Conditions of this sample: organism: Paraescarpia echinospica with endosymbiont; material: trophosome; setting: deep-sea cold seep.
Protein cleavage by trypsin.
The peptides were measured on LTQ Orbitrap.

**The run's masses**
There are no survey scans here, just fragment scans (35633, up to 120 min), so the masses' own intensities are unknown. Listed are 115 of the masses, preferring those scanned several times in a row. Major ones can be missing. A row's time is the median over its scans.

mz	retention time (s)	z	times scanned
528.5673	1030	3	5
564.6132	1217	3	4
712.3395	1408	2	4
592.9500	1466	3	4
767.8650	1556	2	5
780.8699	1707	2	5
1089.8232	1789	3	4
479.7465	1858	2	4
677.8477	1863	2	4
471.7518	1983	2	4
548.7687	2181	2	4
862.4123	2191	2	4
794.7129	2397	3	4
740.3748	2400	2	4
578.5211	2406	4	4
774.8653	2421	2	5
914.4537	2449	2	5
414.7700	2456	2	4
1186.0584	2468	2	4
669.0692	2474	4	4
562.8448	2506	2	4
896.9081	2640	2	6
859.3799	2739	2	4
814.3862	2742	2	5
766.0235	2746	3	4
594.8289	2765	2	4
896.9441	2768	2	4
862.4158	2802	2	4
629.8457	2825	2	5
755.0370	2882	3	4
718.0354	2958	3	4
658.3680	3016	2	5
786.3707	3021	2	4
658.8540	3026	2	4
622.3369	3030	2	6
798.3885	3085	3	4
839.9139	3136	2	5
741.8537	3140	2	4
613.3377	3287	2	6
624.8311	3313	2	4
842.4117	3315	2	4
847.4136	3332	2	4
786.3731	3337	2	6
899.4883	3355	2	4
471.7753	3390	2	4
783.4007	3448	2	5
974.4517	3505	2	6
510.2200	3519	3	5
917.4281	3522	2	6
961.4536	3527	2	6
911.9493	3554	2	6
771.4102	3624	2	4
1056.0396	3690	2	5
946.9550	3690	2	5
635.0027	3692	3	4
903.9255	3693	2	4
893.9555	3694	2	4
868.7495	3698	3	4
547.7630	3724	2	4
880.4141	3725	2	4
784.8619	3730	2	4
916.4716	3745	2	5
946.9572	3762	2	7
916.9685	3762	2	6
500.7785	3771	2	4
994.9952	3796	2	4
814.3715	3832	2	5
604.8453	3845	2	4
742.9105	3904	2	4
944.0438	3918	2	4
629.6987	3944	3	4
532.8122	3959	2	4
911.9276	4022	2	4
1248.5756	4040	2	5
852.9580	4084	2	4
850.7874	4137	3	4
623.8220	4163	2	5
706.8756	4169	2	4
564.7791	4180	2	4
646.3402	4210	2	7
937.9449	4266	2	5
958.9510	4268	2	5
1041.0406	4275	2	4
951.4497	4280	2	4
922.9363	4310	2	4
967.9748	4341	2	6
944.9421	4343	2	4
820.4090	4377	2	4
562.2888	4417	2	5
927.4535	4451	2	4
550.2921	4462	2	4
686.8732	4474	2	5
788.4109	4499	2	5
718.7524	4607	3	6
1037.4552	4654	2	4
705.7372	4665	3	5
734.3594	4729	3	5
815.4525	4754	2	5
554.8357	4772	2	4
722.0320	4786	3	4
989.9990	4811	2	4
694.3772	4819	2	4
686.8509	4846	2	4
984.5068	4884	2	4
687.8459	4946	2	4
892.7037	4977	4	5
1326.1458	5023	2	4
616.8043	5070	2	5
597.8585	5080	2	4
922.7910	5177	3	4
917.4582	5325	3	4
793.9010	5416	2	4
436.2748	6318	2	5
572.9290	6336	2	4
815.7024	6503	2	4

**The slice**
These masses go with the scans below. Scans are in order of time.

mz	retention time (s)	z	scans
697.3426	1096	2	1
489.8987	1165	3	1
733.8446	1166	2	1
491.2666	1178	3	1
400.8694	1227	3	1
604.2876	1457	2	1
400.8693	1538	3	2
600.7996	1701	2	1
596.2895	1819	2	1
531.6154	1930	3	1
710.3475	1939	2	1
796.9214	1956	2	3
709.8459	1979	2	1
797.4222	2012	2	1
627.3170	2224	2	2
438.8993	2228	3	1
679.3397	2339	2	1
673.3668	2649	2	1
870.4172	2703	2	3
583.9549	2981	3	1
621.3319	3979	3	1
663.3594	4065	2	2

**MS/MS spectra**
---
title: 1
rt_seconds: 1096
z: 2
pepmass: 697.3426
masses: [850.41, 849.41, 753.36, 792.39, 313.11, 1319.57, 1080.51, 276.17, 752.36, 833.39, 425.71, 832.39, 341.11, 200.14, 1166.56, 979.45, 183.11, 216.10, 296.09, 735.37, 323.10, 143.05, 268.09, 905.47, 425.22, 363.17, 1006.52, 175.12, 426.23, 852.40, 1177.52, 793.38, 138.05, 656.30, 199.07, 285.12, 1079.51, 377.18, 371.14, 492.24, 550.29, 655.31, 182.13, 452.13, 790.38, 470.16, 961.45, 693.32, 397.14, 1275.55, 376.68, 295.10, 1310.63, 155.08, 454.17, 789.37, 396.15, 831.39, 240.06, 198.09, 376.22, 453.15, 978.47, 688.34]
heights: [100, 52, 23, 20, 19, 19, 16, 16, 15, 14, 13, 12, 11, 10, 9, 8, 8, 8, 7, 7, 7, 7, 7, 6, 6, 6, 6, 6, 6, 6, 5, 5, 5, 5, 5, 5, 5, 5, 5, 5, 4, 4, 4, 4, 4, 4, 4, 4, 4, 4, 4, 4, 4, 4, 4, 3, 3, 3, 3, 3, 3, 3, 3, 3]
Rank 1: QVC[Carbamidomethyl]TLGGQSSTQK
P(correct): 0.90
Lower-ranked matches: none
Fragment ions: y3 (376.22) | y5 (550.29) | y7 (735.37) | y8 (792.39) | y9 (905.47) | y10 (1006.52) | y11 (1166.56) | b3-NH3 (371.14) | a2 (200.14) | p-H2O 2+ (688.34)

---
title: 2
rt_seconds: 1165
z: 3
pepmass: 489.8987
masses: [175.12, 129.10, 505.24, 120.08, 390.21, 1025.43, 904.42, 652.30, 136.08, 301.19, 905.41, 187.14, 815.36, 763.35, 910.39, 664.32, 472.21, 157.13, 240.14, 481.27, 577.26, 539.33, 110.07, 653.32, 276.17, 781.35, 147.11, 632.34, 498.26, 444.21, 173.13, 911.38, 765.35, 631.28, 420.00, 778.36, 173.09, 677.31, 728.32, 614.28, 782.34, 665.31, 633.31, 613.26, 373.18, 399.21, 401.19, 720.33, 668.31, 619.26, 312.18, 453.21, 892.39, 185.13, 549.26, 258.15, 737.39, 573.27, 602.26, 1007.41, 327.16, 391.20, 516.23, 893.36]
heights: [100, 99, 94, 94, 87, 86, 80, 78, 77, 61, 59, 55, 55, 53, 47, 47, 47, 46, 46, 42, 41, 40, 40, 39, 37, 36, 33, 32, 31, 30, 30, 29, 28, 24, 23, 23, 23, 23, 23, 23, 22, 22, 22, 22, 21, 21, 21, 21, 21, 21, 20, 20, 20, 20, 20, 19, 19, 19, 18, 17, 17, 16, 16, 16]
Rank 1: LAEKDEEFDNTR selected as M+1
P(correct): 0.99
Lower-ranked matches: none
Fragment ions: y1 (175.12) | y2 (276.17) | y3 (390.21) | y4 (505.24) | y5 (652.30) | y6 (781.35) | y7 (910.39) | y8 (1025.43) | y9 2+ (577.26) | y11 2+ (677.31) | b2 (185.13) | y3-NH3 (373.18) | y6-H2O (763.35) | y7-H2O (892.39) | y7-NH3 (893.36) | y8-H2O (1007.41) | a2 (157.13) | internal AEKD (444.21) | imm. F (120.08)

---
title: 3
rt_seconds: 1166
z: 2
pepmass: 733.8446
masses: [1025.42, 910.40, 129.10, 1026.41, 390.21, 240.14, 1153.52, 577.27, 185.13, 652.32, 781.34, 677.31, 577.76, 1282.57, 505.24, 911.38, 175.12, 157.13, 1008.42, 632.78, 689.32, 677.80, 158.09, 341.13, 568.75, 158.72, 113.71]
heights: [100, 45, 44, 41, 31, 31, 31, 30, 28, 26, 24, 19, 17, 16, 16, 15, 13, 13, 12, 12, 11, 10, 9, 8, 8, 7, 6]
Rank 1: LAEKDEEFDNTR
P(correct): 0.99
Lower-ranked matches: none
Fragment ions: y1 (175.12) | y3 (390.21) | y4 (505.24) | y5 (652.32) | y6 (781.34) | y7 (910.40) | y8 (1025.42) | y9 (1153.52) | y9 2+ (577.27) | y10 (1282.57) | y11 2+ (677.31) | b2 (185.13) | y1-NH3 (158.09) | y8-NH3 (1008.42) | y9-NH3 2+ (568.75) | y10-H2O 2+ (632.78) | a2 (157.13)

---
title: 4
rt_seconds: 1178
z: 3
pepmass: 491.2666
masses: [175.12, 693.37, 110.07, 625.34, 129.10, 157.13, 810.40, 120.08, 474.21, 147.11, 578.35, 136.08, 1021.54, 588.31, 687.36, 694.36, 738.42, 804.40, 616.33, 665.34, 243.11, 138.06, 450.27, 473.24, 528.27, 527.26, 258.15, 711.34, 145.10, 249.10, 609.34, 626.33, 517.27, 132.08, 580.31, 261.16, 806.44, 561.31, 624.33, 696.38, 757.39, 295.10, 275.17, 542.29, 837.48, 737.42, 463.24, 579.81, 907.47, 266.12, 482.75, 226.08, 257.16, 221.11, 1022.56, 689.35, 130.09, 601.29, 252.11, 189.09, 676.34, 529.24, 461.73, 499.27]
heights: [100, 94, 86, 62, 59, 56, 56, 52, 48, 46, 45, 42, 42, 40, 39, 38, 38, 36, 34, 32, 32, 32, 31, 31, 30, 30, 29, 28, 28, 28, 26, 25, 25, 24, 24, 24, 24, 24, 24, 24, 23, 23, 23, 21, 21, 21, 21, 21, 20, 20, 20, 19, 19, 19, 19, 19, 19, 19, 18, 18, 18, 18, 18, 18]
Rank 1: ALQHNTIDQFKR selected as M+1
P(correct): 0.99
Lower-ranked matches: none
Fragment ions: y1 (175.12) | y4 (578.35) | y5 (693.37) | y8 (1021.54) | y9 2+ (579.81) | b6 (665.34) | y4-NH3 (561.31) | y5-NH3 (676.34) | a2 (157.13) | imm. H (110.07) | imm. F (120.08) | y9 2+ M+1 (580.31)

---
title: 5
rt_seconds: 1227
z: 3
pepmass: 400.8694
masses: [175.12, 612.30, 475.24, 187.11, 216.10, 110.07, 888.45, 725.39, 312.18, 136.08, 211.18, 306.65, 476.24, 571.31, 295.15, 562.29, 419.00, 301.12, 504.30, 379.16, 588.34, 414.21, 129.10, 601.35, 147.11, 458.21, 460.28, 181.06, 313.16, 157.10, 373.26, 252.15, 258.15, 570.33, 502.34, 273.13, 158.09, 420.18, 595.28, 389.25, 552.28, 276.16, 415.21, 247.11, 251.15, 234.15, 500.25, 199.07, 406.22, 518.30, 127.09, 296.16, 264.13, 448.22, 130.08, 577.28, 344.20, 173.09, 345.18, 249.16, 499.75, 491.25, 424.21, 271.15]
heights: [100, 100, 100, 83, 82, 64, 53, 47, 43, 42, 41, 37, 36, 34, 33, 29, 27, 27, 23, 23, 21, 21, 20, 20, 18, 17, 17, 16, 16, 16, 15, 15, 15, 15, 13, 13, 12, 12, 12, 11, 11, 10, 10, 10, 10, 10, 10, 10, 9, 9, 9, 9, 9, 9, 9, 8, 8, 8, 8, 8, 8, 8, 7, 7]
Rank 1: PSQYLHYHR
P(correct): 0.99
Lower-ranked matches: none
Fragment ions: y1 (175.12) | y2 (312.18) | y3 (475.24) | y4 (612.30) | y4 2+ (306.65) | y5 (725.39) | y6 (888.45) | y8 2+ (552.28) | y1-NH3 (158.09) | y3-NH3 (458.21) | y4-NH3 (595.28) | y7-NH3 2+ (500.25) | a2 (157.10) | internal SQ (216.10) | internal LH (251.15) | internal SQY (379.16) | internal YLH (414.21) | internal YLHY (577.28) | imm. H (110.07) | imm. Y (136.08)

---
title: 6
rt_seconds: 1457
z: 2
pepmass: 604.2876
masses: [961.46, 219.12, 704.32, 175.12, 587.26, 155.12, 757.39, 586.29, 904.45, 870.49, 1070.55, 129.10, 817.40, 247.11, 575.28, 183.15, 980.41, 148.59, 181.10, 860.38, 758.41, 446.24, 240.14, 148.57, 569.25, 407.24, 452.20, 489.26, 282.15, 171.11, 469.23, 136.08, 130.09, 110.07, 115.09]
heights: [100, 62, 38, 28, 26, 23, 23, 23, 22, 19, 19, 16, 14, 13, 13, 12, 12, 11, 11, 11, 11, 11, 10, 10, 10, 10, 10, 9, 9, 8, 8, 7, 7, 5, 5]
Rank 1: M[Oxidation]VGSIEEAAER
P(correct): 0.99
Lower-ranked matches: none
Fragment ions: y1 (175.12) | y4 (446.24) | y5 (575.28) | y6 (704.32) | y7 (817.40) | y8 (904.45) | y9 (961.46) | b2 (247.11) | b3-CH4SO (240.14) | a2 (219.12)

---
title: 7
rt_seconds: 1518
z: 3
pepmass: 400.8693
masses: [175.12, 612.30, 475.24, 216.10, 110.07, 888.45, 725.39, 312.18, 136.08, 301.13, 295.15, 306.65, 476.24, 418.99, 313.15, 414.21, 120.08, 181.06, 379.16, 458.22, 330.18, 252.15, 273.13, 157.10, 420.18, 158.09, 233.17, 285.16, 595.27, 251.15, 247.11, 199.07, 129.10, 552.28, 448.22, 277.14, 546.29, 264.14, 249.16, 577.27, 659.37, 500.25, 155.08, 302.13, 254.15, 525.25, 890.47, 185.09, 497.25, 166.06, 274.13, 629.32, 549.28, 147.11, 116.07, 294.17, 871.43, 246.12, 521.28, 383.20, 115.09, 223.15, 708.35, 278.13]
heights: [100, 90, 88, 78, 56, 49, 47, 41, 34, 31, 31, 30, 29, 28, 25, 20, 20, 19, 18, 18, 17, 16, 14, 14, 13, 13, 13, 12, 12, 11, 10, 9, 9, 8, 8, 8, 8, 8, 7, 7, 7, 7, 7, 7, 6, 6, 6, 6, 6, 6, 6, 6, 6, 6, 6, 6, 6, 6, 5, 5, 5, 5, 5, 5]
Same precursor as scan 5, but 5 min later. Recurring here: scan 5's y1, y2, y3, y4, y4 2+, y5, y6 and y8 2+.
Rank 1: PSQYLHYHR
P(correct): 0.99
Lower-ranked matches: none
Fragment ions: y1 (175.12) | y2 (312.18) | y3 (475.24) | y4 (612.30) | y4 2+ (306.65) | y5 (725.39) | y6 (888.45) | y8 2+ (552.28) | b2 (185.09) | b3 (313.15) | y1-NH3 (158.09) | y2-H2O (294.17) | y2-NH3 (295.15) | y3-NH3 (458.22) | y4-NH3 (595.27) | y6-NH3 (871.43) | y7-NH3 2+ (500.25) | b6-H2O (708.35) | a2 (157.10) | internal SQ (216.10) | internal LH-CO (223.15) | internal LH (251.15) | internal HY-CO (273.13) | internal HY (301.13) | internal SQY (379.16) | imm. H (110.07) | imm. Y (136.08)

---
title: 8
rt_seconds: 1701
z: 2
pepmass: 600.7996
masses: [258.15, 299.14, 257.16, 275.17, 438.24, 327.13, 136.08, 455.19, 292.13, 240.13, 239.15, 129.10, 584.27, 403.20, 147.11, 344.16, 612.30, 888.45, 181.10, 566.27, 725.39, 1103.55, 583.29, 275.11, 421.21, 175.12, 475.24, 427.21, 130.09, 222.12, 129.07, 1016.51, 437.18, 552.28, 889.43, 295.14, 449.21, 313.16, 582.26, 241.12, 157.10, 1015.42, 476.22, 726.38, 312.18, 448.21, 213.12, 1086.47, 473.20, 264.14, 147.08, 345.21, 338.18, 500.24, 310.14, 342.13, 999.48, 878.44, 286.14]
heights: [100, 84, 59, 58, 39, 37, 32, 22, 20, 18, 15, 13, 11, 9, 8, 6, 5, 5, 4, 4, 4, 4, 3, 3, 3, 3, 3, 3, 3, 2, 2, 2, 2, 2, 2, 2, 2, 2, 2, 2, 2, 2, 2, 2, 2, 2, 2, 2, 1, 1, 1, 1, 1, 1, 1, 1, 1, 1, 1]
The same neutral mass as scan 7, in a different charge state, but 3 min later. Shared peaks include scan 7's b3, y1, y2, y3, y4, y5, y6 and y8 2+.
Rank 1: PSQYLHYHR
P(correct): 0.90
Lower-ranked matches: none
Fragment ions: y1 (175.12) | y2 (312.18) | y3 (475.24) | y4 (612.30) | y5 (725.39) | y6 (888.45) | y7 (1016.51) | y8 (1103.55) | y8 2+ (552.28) | b3 (313.16) | b7 (889.43) | y7-NH3 (999.48) | y7-NH3 2+ (500.24) | b3-H2O (295.14) | a2 (157.10) | imm. Y (136.08)

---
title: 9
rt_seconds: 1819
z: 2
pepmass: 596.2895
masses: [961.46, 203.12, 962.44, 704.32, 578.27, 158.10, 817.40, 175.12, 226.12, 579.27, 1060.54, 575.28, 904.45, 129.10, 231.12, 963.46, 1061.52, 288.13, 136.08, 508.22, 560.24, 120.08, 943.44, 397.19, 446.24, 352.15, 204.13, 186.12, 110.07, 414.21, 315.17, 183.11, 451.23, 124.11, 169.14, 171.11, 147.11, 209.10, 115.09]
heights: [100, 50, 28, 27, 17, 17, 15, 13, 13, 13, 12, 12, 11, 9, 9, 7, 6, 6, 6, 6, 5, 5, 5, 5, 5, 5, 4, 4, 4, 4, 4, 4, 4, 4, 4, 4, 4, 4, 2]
Relative to scan 6, this peptide measures about 16.00 Da lighter. The peaks in common include that scan's y1, y4, y5, y6, y7, y8 and y9. Moved by the same mass: scan 6's b2 to 231.12.
Rank 1: MVGSIEEAAER
P(correct): 0.99
Lower-ranked matches: none
Fragment ions: y1 (175.12) | y4 (446.24) | y5 (575.28) | y6 (704.32) | y7 (817.40) | y8 (904.45) | y9 (961.46) | y10 (1060.54) | b2 (231.12) | b3 (288.13) | y9-H2O (943.44) | a2 (203.12)

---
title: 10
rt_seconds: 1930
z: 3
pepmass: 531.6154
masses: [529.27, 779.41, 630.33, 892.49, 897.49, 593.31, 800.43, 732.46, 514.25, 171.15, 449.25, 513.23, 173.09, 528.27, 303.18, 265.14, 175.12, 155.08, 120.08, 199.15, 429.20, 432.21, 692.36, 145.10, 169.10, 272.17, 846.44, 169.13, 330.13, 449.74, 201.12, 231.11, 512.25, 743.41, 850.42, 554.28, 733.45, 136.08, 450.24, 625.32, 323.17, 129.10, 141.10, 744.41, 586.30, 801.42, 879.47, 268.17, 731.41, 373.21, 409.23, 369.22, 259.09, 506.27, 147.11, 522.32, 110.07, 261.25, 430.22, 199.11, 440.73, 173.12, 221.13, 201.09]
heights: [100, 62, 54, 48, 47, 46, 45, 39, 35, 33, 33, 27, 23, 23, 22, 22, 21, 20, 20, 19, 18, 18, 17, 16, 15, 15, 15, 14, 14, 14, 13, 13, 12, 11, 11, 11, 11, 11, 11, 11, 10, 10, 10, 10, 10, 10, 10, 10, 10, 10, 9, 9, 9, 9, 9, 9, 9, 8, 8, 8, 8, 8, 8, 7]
Rank 1: VVEEAPAPGITPEQR
P(correct): 0.99
Lower-ranked matches: none
Fragment ions: y1 (175.12) | y2 (303.18) | y4 (529.27) | y4 2+ (265.14) | y5 (630.33) | y6 (743.41) | y7 (800.43) | y8 (897.49) | y8 2+ (449.25) | b2 (199.15) | b5 (528.27) | b6 (625.32) | y4-NH3 (512.25) | y8-H2O (879.47) | y8-NH3 2+ (440.73) | a2 (171.15) | internal PGI (268.17) | internal PAPG (323.17) | internal EEA (330.13)

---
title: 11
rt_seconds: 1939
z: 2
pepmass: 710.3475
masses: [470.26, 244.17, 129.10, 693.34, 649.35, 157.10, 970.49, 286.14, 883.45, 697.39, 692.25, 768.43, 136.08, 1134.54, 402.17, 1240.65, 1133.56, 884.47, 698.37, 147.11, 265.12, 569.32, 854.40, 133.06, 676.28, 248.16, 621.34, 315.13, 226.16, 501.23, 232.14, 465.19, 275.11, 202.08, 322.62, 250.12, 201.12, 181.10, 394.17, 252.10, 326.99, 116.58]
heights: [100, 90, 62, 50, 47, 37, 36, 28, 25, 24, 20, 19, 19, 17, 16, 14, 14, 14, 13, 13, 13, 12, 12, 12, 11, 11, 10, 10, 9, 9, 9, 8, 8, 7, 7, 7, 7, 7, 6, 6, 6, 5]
Rank 1: GVEYSDAGAVPEPK selected as M+1
P(correct): 0.99
Lower-ranked matches: none
Fragment ions: y1 (147.11) | y2 (244.17) | y4 (470.26) | y7 (697.39) | y8 (768.43) | y9 (883.45) | y10 (970.49) | y11 (1133.56) | b2 (157.10) | b3 (286.14) | y2-H2O (226.16) | a2 (129.10) | internal DAGA (315.13) | imm. Y (136.08)

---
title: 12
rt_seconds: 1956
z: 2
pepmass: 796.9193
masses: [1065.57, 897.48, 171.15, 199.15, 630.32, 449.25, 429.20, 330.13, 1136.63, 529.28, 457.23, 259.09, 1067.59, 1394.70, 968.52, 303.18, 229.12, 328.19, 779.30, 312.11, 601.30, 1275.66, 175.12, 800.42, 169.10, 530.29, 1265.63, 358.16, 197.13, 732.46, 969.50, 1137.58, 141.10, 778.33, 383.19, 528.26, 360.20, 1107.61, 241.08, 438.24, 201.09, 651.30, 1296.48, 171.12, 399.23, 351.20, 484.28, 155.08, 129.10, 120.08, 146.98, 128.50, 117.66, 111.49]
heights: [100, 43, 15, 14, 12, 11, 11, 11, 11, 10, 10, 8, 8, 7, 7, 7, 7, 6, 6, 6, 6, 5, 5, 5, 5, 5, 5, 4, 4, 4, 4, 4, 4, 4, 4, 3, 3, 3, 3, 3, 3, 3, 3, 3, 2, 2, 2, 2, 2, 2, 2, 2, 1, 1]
The same neutral mass as scan 10, in a different charge state and at about the same time. Shared peaks include scan 10's b5, y1, y2, y4, y5, y7, y8 and y8 2+.
Rank 1: VVEEAPAPGITPEQR
P(correct): 0.99
Lower-ranked matches: none
Fragment ions: y1 (175.12) | y2 (303.18) | y4 (529.28) | y5 (630.32) | y7 (800.42) | y8 (897.48) | y8 2+ (449.25) | y9 (968.52) | y10 (1065.57) | y12 (1265.63) | y13 (1394.70) | b2 (199.15) | b3 (328.19) | b4 (457.23) | b5 (528.26) | a2 (171.15) | internal AP-CO (141.10) | internal PG (155.08) | internal AP (169.10) | internal EA (201.09) | internal VE (229.12) | internal EE-H2O (241.08) | internal EE (259.09) | internal EEA (330.13) | internal VEE (358.16)

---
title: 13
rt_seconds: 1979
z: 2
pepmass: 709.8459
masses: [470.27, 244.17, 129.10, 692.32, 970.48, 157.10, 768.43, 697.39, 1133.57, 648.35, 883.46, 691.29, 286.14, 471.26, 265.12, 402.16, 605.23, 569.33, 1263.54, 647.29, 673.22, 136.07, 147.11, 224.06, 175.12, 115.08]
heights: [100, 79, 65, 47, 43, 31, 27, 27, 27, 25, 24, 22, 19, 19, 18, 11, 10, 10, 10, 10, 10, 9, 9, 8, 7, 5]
Rank 1: GVEYSDAGAVPEPK
P(correct): 0.99
Lower-ranked matches: none
Fragment ions: y1 (147.11) | y2 (244.17) | y4 (470.27) | y5 (569.33) | y7 (697.39) | y8 (768.43) | y9 (883.46) | y10 (970.48) | b2 (157.10) | b3 (286.14) | a2 (129.10) | imm. Y (136.07)

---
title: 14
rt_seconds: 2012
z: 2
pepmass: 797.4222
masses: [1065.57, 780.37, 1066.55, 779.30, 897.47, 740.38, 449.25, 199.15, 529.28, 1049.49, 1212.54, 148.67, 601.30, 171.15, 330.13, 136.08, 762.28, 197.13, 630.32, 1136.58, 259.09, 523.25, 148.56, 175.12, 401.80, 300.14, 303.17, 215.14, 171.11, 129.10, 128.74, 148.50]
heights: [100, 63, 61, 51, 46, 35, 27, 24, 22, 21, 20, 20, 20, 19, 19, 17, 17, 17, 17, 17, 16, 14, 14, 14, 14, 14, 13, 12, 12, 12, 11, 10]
Rank 1: VVEEAPAPGITPEQR selected as M+1
P(correct): 0.90
Lower-ranked matches: none
Fragment ions: y1 (175.12) | y4 (529.28) | y5 (630.32) | y8 (897.47) | y8 2+ (449.25) | y10 (1065.57) | b2 (199.15) | a2 (171.15)

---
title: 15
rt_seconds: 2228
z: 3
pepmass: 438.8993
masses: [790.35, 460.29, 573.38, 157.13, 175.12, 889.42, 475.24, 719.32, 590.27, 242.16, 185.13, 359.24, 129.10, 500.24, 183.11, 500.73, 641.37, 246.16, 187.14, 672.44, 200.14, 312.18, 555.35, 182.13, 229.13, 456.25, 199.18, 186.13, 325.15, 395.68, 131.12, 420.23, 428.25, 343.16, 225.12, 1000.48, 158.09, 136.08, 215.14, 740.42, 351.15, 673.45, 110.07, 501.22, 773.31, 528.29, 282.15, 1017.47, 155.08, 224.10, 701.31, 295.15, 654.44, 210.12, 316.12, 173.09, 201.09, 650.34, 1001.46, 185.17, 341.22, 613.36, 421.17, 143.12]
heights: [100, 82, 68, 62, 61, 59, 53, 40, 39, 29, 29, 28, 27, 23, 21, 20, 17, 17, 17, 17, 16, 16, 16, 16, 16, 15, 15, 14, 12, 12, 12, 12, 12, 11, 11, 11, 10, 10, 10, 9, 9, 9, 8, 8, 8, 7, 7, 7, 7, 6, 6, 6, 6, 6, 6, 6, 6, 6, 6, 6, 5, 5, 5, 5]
Rank 1: ALIQVAEDYHR
P(correct): 0.99
Lower-ranked matches: none
Fragment ions: y1 (175.12) | y2 (312.18) | y3 (475.24) | y4 (590.27) | y5 (719.32) | y6 (790.35) | y6 2+ (395.68) | y7 (889.42) | y8 (1017.47) | b2 (185.13) | y1-NH3 (158.09) | y2-NH3 (295.15) | y5-H2O (701.31) | y5-H2O 2+ (351.15) | y8-H2O 2+ (500.24) | y8-NH3 2+ (500.73) | a2 (157.13) | internal AE-CO (173.09) | internal AE (201.09) | internal AED (316.12) | imm. H (110.07) | imm. Y (136.08)

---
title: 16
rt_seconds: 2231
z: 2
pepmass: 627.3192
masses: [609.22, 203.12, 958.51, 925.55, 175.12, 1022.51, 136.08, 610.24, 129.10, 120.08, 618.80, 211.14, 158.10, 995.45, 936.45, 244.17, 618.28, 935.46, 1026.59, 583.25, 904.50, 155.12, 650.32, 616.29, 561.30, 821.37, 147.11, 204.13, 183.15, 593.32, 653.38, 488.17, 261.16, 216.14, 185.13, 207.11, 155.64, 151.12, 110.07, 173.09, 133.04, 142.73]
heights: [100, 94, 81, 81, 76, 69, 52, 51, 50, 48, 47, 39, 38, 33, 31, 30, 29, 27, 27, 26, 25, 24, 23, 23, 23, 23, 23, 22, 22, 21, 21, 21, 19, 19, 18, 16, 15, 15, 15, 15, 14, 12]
Rank 1: no reliable match

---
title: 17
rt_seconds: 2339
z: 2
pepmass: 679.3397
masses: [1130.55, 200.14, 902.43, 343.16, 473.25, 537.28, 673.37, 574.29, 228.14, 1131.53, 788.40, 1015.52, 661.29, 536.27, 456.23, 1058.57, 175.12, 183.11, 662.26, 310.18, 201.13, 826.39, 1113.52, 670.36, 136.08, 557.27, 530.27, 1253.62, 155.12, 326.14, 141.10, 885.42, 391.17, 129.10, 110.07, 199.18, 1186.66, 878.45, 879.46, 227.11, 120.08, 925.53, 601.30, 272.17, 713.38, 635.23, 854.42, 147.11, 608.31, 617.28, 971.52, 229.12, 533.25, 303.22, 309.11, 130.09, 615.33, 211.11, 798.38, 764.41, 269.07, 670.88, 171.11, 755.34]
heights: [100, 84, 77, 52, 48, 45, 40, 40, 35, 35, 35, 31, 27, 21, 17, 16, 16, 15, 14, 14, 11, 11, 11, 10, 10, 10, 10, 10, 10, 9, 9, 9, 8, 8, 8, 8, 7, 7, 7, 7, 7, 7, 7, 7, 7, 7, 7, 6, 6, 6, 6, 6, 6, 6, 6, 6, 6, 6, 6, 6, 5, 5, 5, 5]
Rank 1: NIDINDVTPNSR
P(correct): 0.99
Lower-ranked matches: none
Fragment ions: y1 (175.12) | y4 (473.25) | y5 (574.29) | y6 (673.37) | y7 (788.40) | y8 (902.43) | y9 (1015.52) | y10 (1130.55) | b2 (228.14) | b3 (343.16) | b8 (885.42) | y4-NH3 (456.23) | y5-NH3 (557.27) | y10-NH3 (1113.52) | b2-NH3 (211.11) | a2 (200.14) | internal VT-H2O (183.11) | internal VT (201.13) | internal ID (229.12)

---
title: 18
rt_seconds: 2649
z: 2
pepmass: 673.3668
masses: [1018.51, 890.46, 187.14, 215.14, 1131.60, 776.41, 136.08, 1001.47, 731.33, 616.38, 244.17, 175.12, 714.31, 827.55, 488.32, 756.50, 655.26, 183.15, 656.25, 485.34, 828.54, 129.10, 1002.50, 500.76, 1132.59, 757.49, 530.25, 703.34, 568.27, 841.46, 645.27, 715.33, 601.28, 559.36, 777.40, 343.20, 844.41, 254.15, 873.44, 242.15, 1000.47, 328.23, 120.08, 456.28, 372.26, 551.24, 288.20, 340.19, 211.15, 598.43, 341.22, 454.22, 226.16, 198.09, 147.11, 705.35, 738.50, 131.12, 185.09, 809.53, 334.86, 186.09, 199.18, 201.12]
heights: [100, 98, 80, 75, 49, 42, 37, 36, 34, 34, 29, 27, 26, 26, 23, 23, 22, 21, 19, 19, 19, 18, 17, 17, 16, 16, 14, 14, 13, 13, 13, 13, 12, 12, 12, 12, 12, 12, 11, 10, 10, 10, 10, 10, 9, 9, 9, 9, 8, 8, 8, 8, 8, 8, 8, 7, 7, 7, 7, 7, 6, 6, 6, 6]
Rank 1: TLIQNC[Carbamidomethyl]GASIIR
P(correct): 0.99
Lower-ranked matches: none
Fragment ions: y1 (175.12) | y2 (288.20) | y4 (488.32) | y5 (559.36) | y6 (616.38) | y7 (776.41) | y8 (890.46) | y9 (1018.51) | y10 (1131.60) | b2 (215.14) | b3 (328.23) | b4 (456.28) | y8-NH3 (873.44) | y9-NH3 (1001.47) | y9-H2O 2+ (500.76) | a2 (187.14) | internal SI (201.12)

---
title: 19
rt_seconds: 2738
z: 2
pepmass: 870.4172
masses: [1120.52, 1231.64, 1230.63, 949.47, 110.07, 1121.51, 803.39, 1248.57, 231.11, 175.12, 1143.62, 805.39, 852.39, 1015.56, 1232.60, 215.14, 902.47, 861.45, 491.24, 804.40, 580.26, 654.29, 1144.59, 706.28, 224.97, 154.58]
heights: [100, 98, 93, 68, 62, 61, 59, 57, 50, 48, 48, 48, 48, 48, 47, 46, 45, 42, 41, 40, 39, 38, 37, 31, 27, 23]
Rank 1: FTLEQGNGSTEDITAR selected as M+1
P(correct): 0.90
Lower-ranked matches: none
Fragment ions: y1 (175.12) | y7 (805.39) | y9 (949.47) | y11 (1120.52) | y12 (1248.57) | b2-H2O (231.11)

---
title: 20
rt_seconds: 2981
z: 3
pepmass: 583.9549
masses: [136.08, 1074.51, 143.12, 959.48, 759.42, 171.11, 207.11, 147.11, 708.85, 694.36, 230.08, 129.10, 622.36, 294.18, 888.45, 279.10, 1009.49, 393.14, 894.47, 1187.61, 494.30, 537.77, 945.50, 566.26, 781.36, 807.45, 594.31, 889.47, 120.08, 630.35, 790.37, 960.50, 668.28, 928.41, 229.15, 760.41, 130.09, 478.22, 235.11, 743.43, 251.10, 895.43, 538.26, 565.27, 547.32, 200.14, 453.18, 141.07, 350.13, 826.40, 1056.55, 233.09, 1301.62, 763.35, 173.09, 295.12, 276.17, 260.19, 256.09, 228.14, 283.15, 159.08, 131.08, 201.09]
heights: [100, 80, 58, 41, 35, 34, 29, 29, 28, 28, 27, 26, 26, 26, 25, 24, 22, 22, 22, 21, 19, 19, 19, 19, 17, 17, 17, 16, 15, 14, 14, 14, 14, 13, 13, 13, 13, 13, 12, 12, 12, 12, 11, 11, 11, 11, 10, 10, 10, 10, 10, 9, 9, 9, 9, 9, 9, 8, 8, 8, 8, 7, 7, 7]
Rank 1: VAYDNLDSEHQALFK
P(correct): 0.99
Lower-ranked matches: none
Fragment ions: y1 (147.11) | y2 (294.18) | y6 (743.43) | y8 (959.48) | y9 (1074.51) | y9 2+ (537.77) | y10 (1187.61) | y10 2+ (594.31) | y12 2+ (708.85) | y13 2+ (790.37) | b2 (171.11) | y1-H2O (129.10) | y1-NH3 (130.09) | y13-H2O 2+ (781.36) | a2 (143.12) | internal AY-CO (207.11) | internal DN (230.08) | internal AY (235.11) | internal YD-CO (251.10) | internal YD (279.10) | internal AYD (350.13) | internal YDN (393.14) | imm. F (120.08) | imm. Y (136.08)

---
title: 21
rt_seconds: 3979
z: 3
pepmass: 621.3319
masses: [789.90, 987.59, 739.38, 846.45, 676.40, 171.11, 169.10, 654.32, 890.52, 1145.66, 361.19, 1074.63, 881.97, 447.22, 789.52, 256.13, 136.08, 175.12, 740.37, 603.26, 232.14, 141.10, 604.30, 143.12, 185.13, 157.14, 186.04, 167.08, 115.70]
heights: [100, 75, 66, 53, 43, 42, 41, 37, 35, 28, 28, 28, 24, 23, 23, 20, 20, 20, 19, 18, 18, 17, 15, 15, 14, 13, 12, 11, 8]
Rank 1: VALTGLTIAENFRDEGR
P(correct): 0.99
Lower-ranked matches: none
Fragment ions: y1 (175.12) | y2 (232.14) | y3 (361.19) | y7 2+ (447.22) | y11 2+ (654.32) | y13 2+ (739.38) | y14 2+ (789.90) | y15 2+ (846.45) | y16 2+ (881.97) | b2 (171.11) | a2 (143.12) | internal AL-CO (157.14) | internal AL (185.13)

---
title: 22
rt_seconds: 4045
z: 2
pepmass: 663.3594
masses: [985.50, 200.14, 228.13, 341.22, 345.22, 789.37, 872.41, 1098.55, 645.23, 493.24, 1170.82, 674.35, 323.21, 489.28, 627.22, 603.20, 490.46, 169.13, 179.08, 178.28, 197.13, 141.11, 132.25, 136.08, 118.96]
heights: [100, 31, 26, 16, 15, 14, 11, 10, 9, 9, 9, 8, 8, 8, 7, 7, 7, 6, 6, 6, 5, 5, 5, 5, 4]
Rank 1: NLLPVDDVDGRL
P(correct): 0.90
Lower-ranked matches: none
Fragment ions: y3 (345.22) | y6 (674.35) | y7 (789.37) | y9 (985.50) | y9 2+ (493.24) | b2 (228.13) | b3 (341.22) | b3-H2O (323.21) | a2 (200.14)

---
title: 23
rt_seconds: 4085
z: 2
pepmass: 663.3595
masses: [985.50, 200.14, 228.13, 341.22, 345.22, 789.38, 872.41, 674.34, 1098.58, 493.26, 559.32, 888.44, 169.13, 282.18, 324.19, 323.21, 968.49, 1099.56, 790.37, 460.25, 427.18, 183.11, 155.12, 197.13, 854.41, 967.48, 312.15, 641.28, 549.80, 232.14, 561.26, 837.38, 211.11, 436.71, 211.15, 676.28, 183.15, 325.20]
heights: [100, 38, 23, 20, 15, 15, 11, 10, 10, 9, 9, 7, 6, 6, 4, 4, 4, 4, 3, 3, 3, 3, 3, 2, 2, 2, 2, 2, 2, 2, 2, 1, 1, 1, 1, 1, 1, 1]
Same precursor as scan 22. The peaks in common include scan 22's b2, b3, y3, y6, y7 and y9.
Rank 1: NLLPVDDVDGRL
P(correct): 0.99
Lower-ranked matches: none
Fragment ions: y3 (345.22) | y4 (460.25) | y5 (559.32) | y6 (674.34) | y7 (789.38) | y8 (888.44) | y9 (985.50) | y9 2+ (493.26) | y10 (1098.58) | y10 2+ (549.80) | b2 (228.13) | b3 (341.22) | y9-H2O (967.48) | b2-NH3 (211.11) | b3-H2O (323.21) | b3-NH3 (324.19) | a2 (200.14) | internal PV-CO (169.13) | internal PV (197.13) | internal LP (211.15) | internal PVDD (427.18) | internal PVDDVD (641.28)

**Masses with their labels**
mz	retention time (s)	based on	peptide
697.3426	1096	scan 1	QVC[Carbamidomethyl]TLGGQSSTQK
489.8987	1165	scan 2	LAEKDEEFDNTR selected as M+1
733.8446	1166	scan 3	LAEKDEEFDNTR
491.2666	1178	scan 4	ALQHNTIDQFKR selected as M+1
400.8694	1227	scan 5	PSQYLHYHR
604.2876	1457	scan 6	M[Oxidation]VGSIEEAAER
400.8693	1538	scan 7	PSQYLHYHR
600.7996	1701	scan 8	PSQYLHYHR
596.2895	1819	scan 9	MVGSIEEAAER
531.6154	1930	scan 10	VVEEAPAPGITPEQR
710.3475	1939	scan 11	GVEYSDAGAVPEPK selected as M+1
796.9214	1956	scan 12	VVEEAPAPGITPEQR
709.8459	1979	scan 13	GVEYSDAGAVPEPK
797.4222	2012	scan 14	VVEEAPAPGITPEQR selected as M+1
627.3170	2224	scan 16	unknown
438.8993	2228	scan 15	ALIQVAEDYHR
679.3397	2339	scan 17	NIDINDVTPNSR
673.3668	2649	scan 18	TLIQNC[Carbamidomethyl]GASIIR
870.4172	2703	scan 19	FTLEQGNGSTEDITAR selected as M+1
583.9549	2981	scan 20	VAYDNLDSEHQALFK
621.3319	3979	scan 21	VALTGLTIAENFRDEGR
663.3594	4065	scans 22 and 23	NLLPVDDVDGRL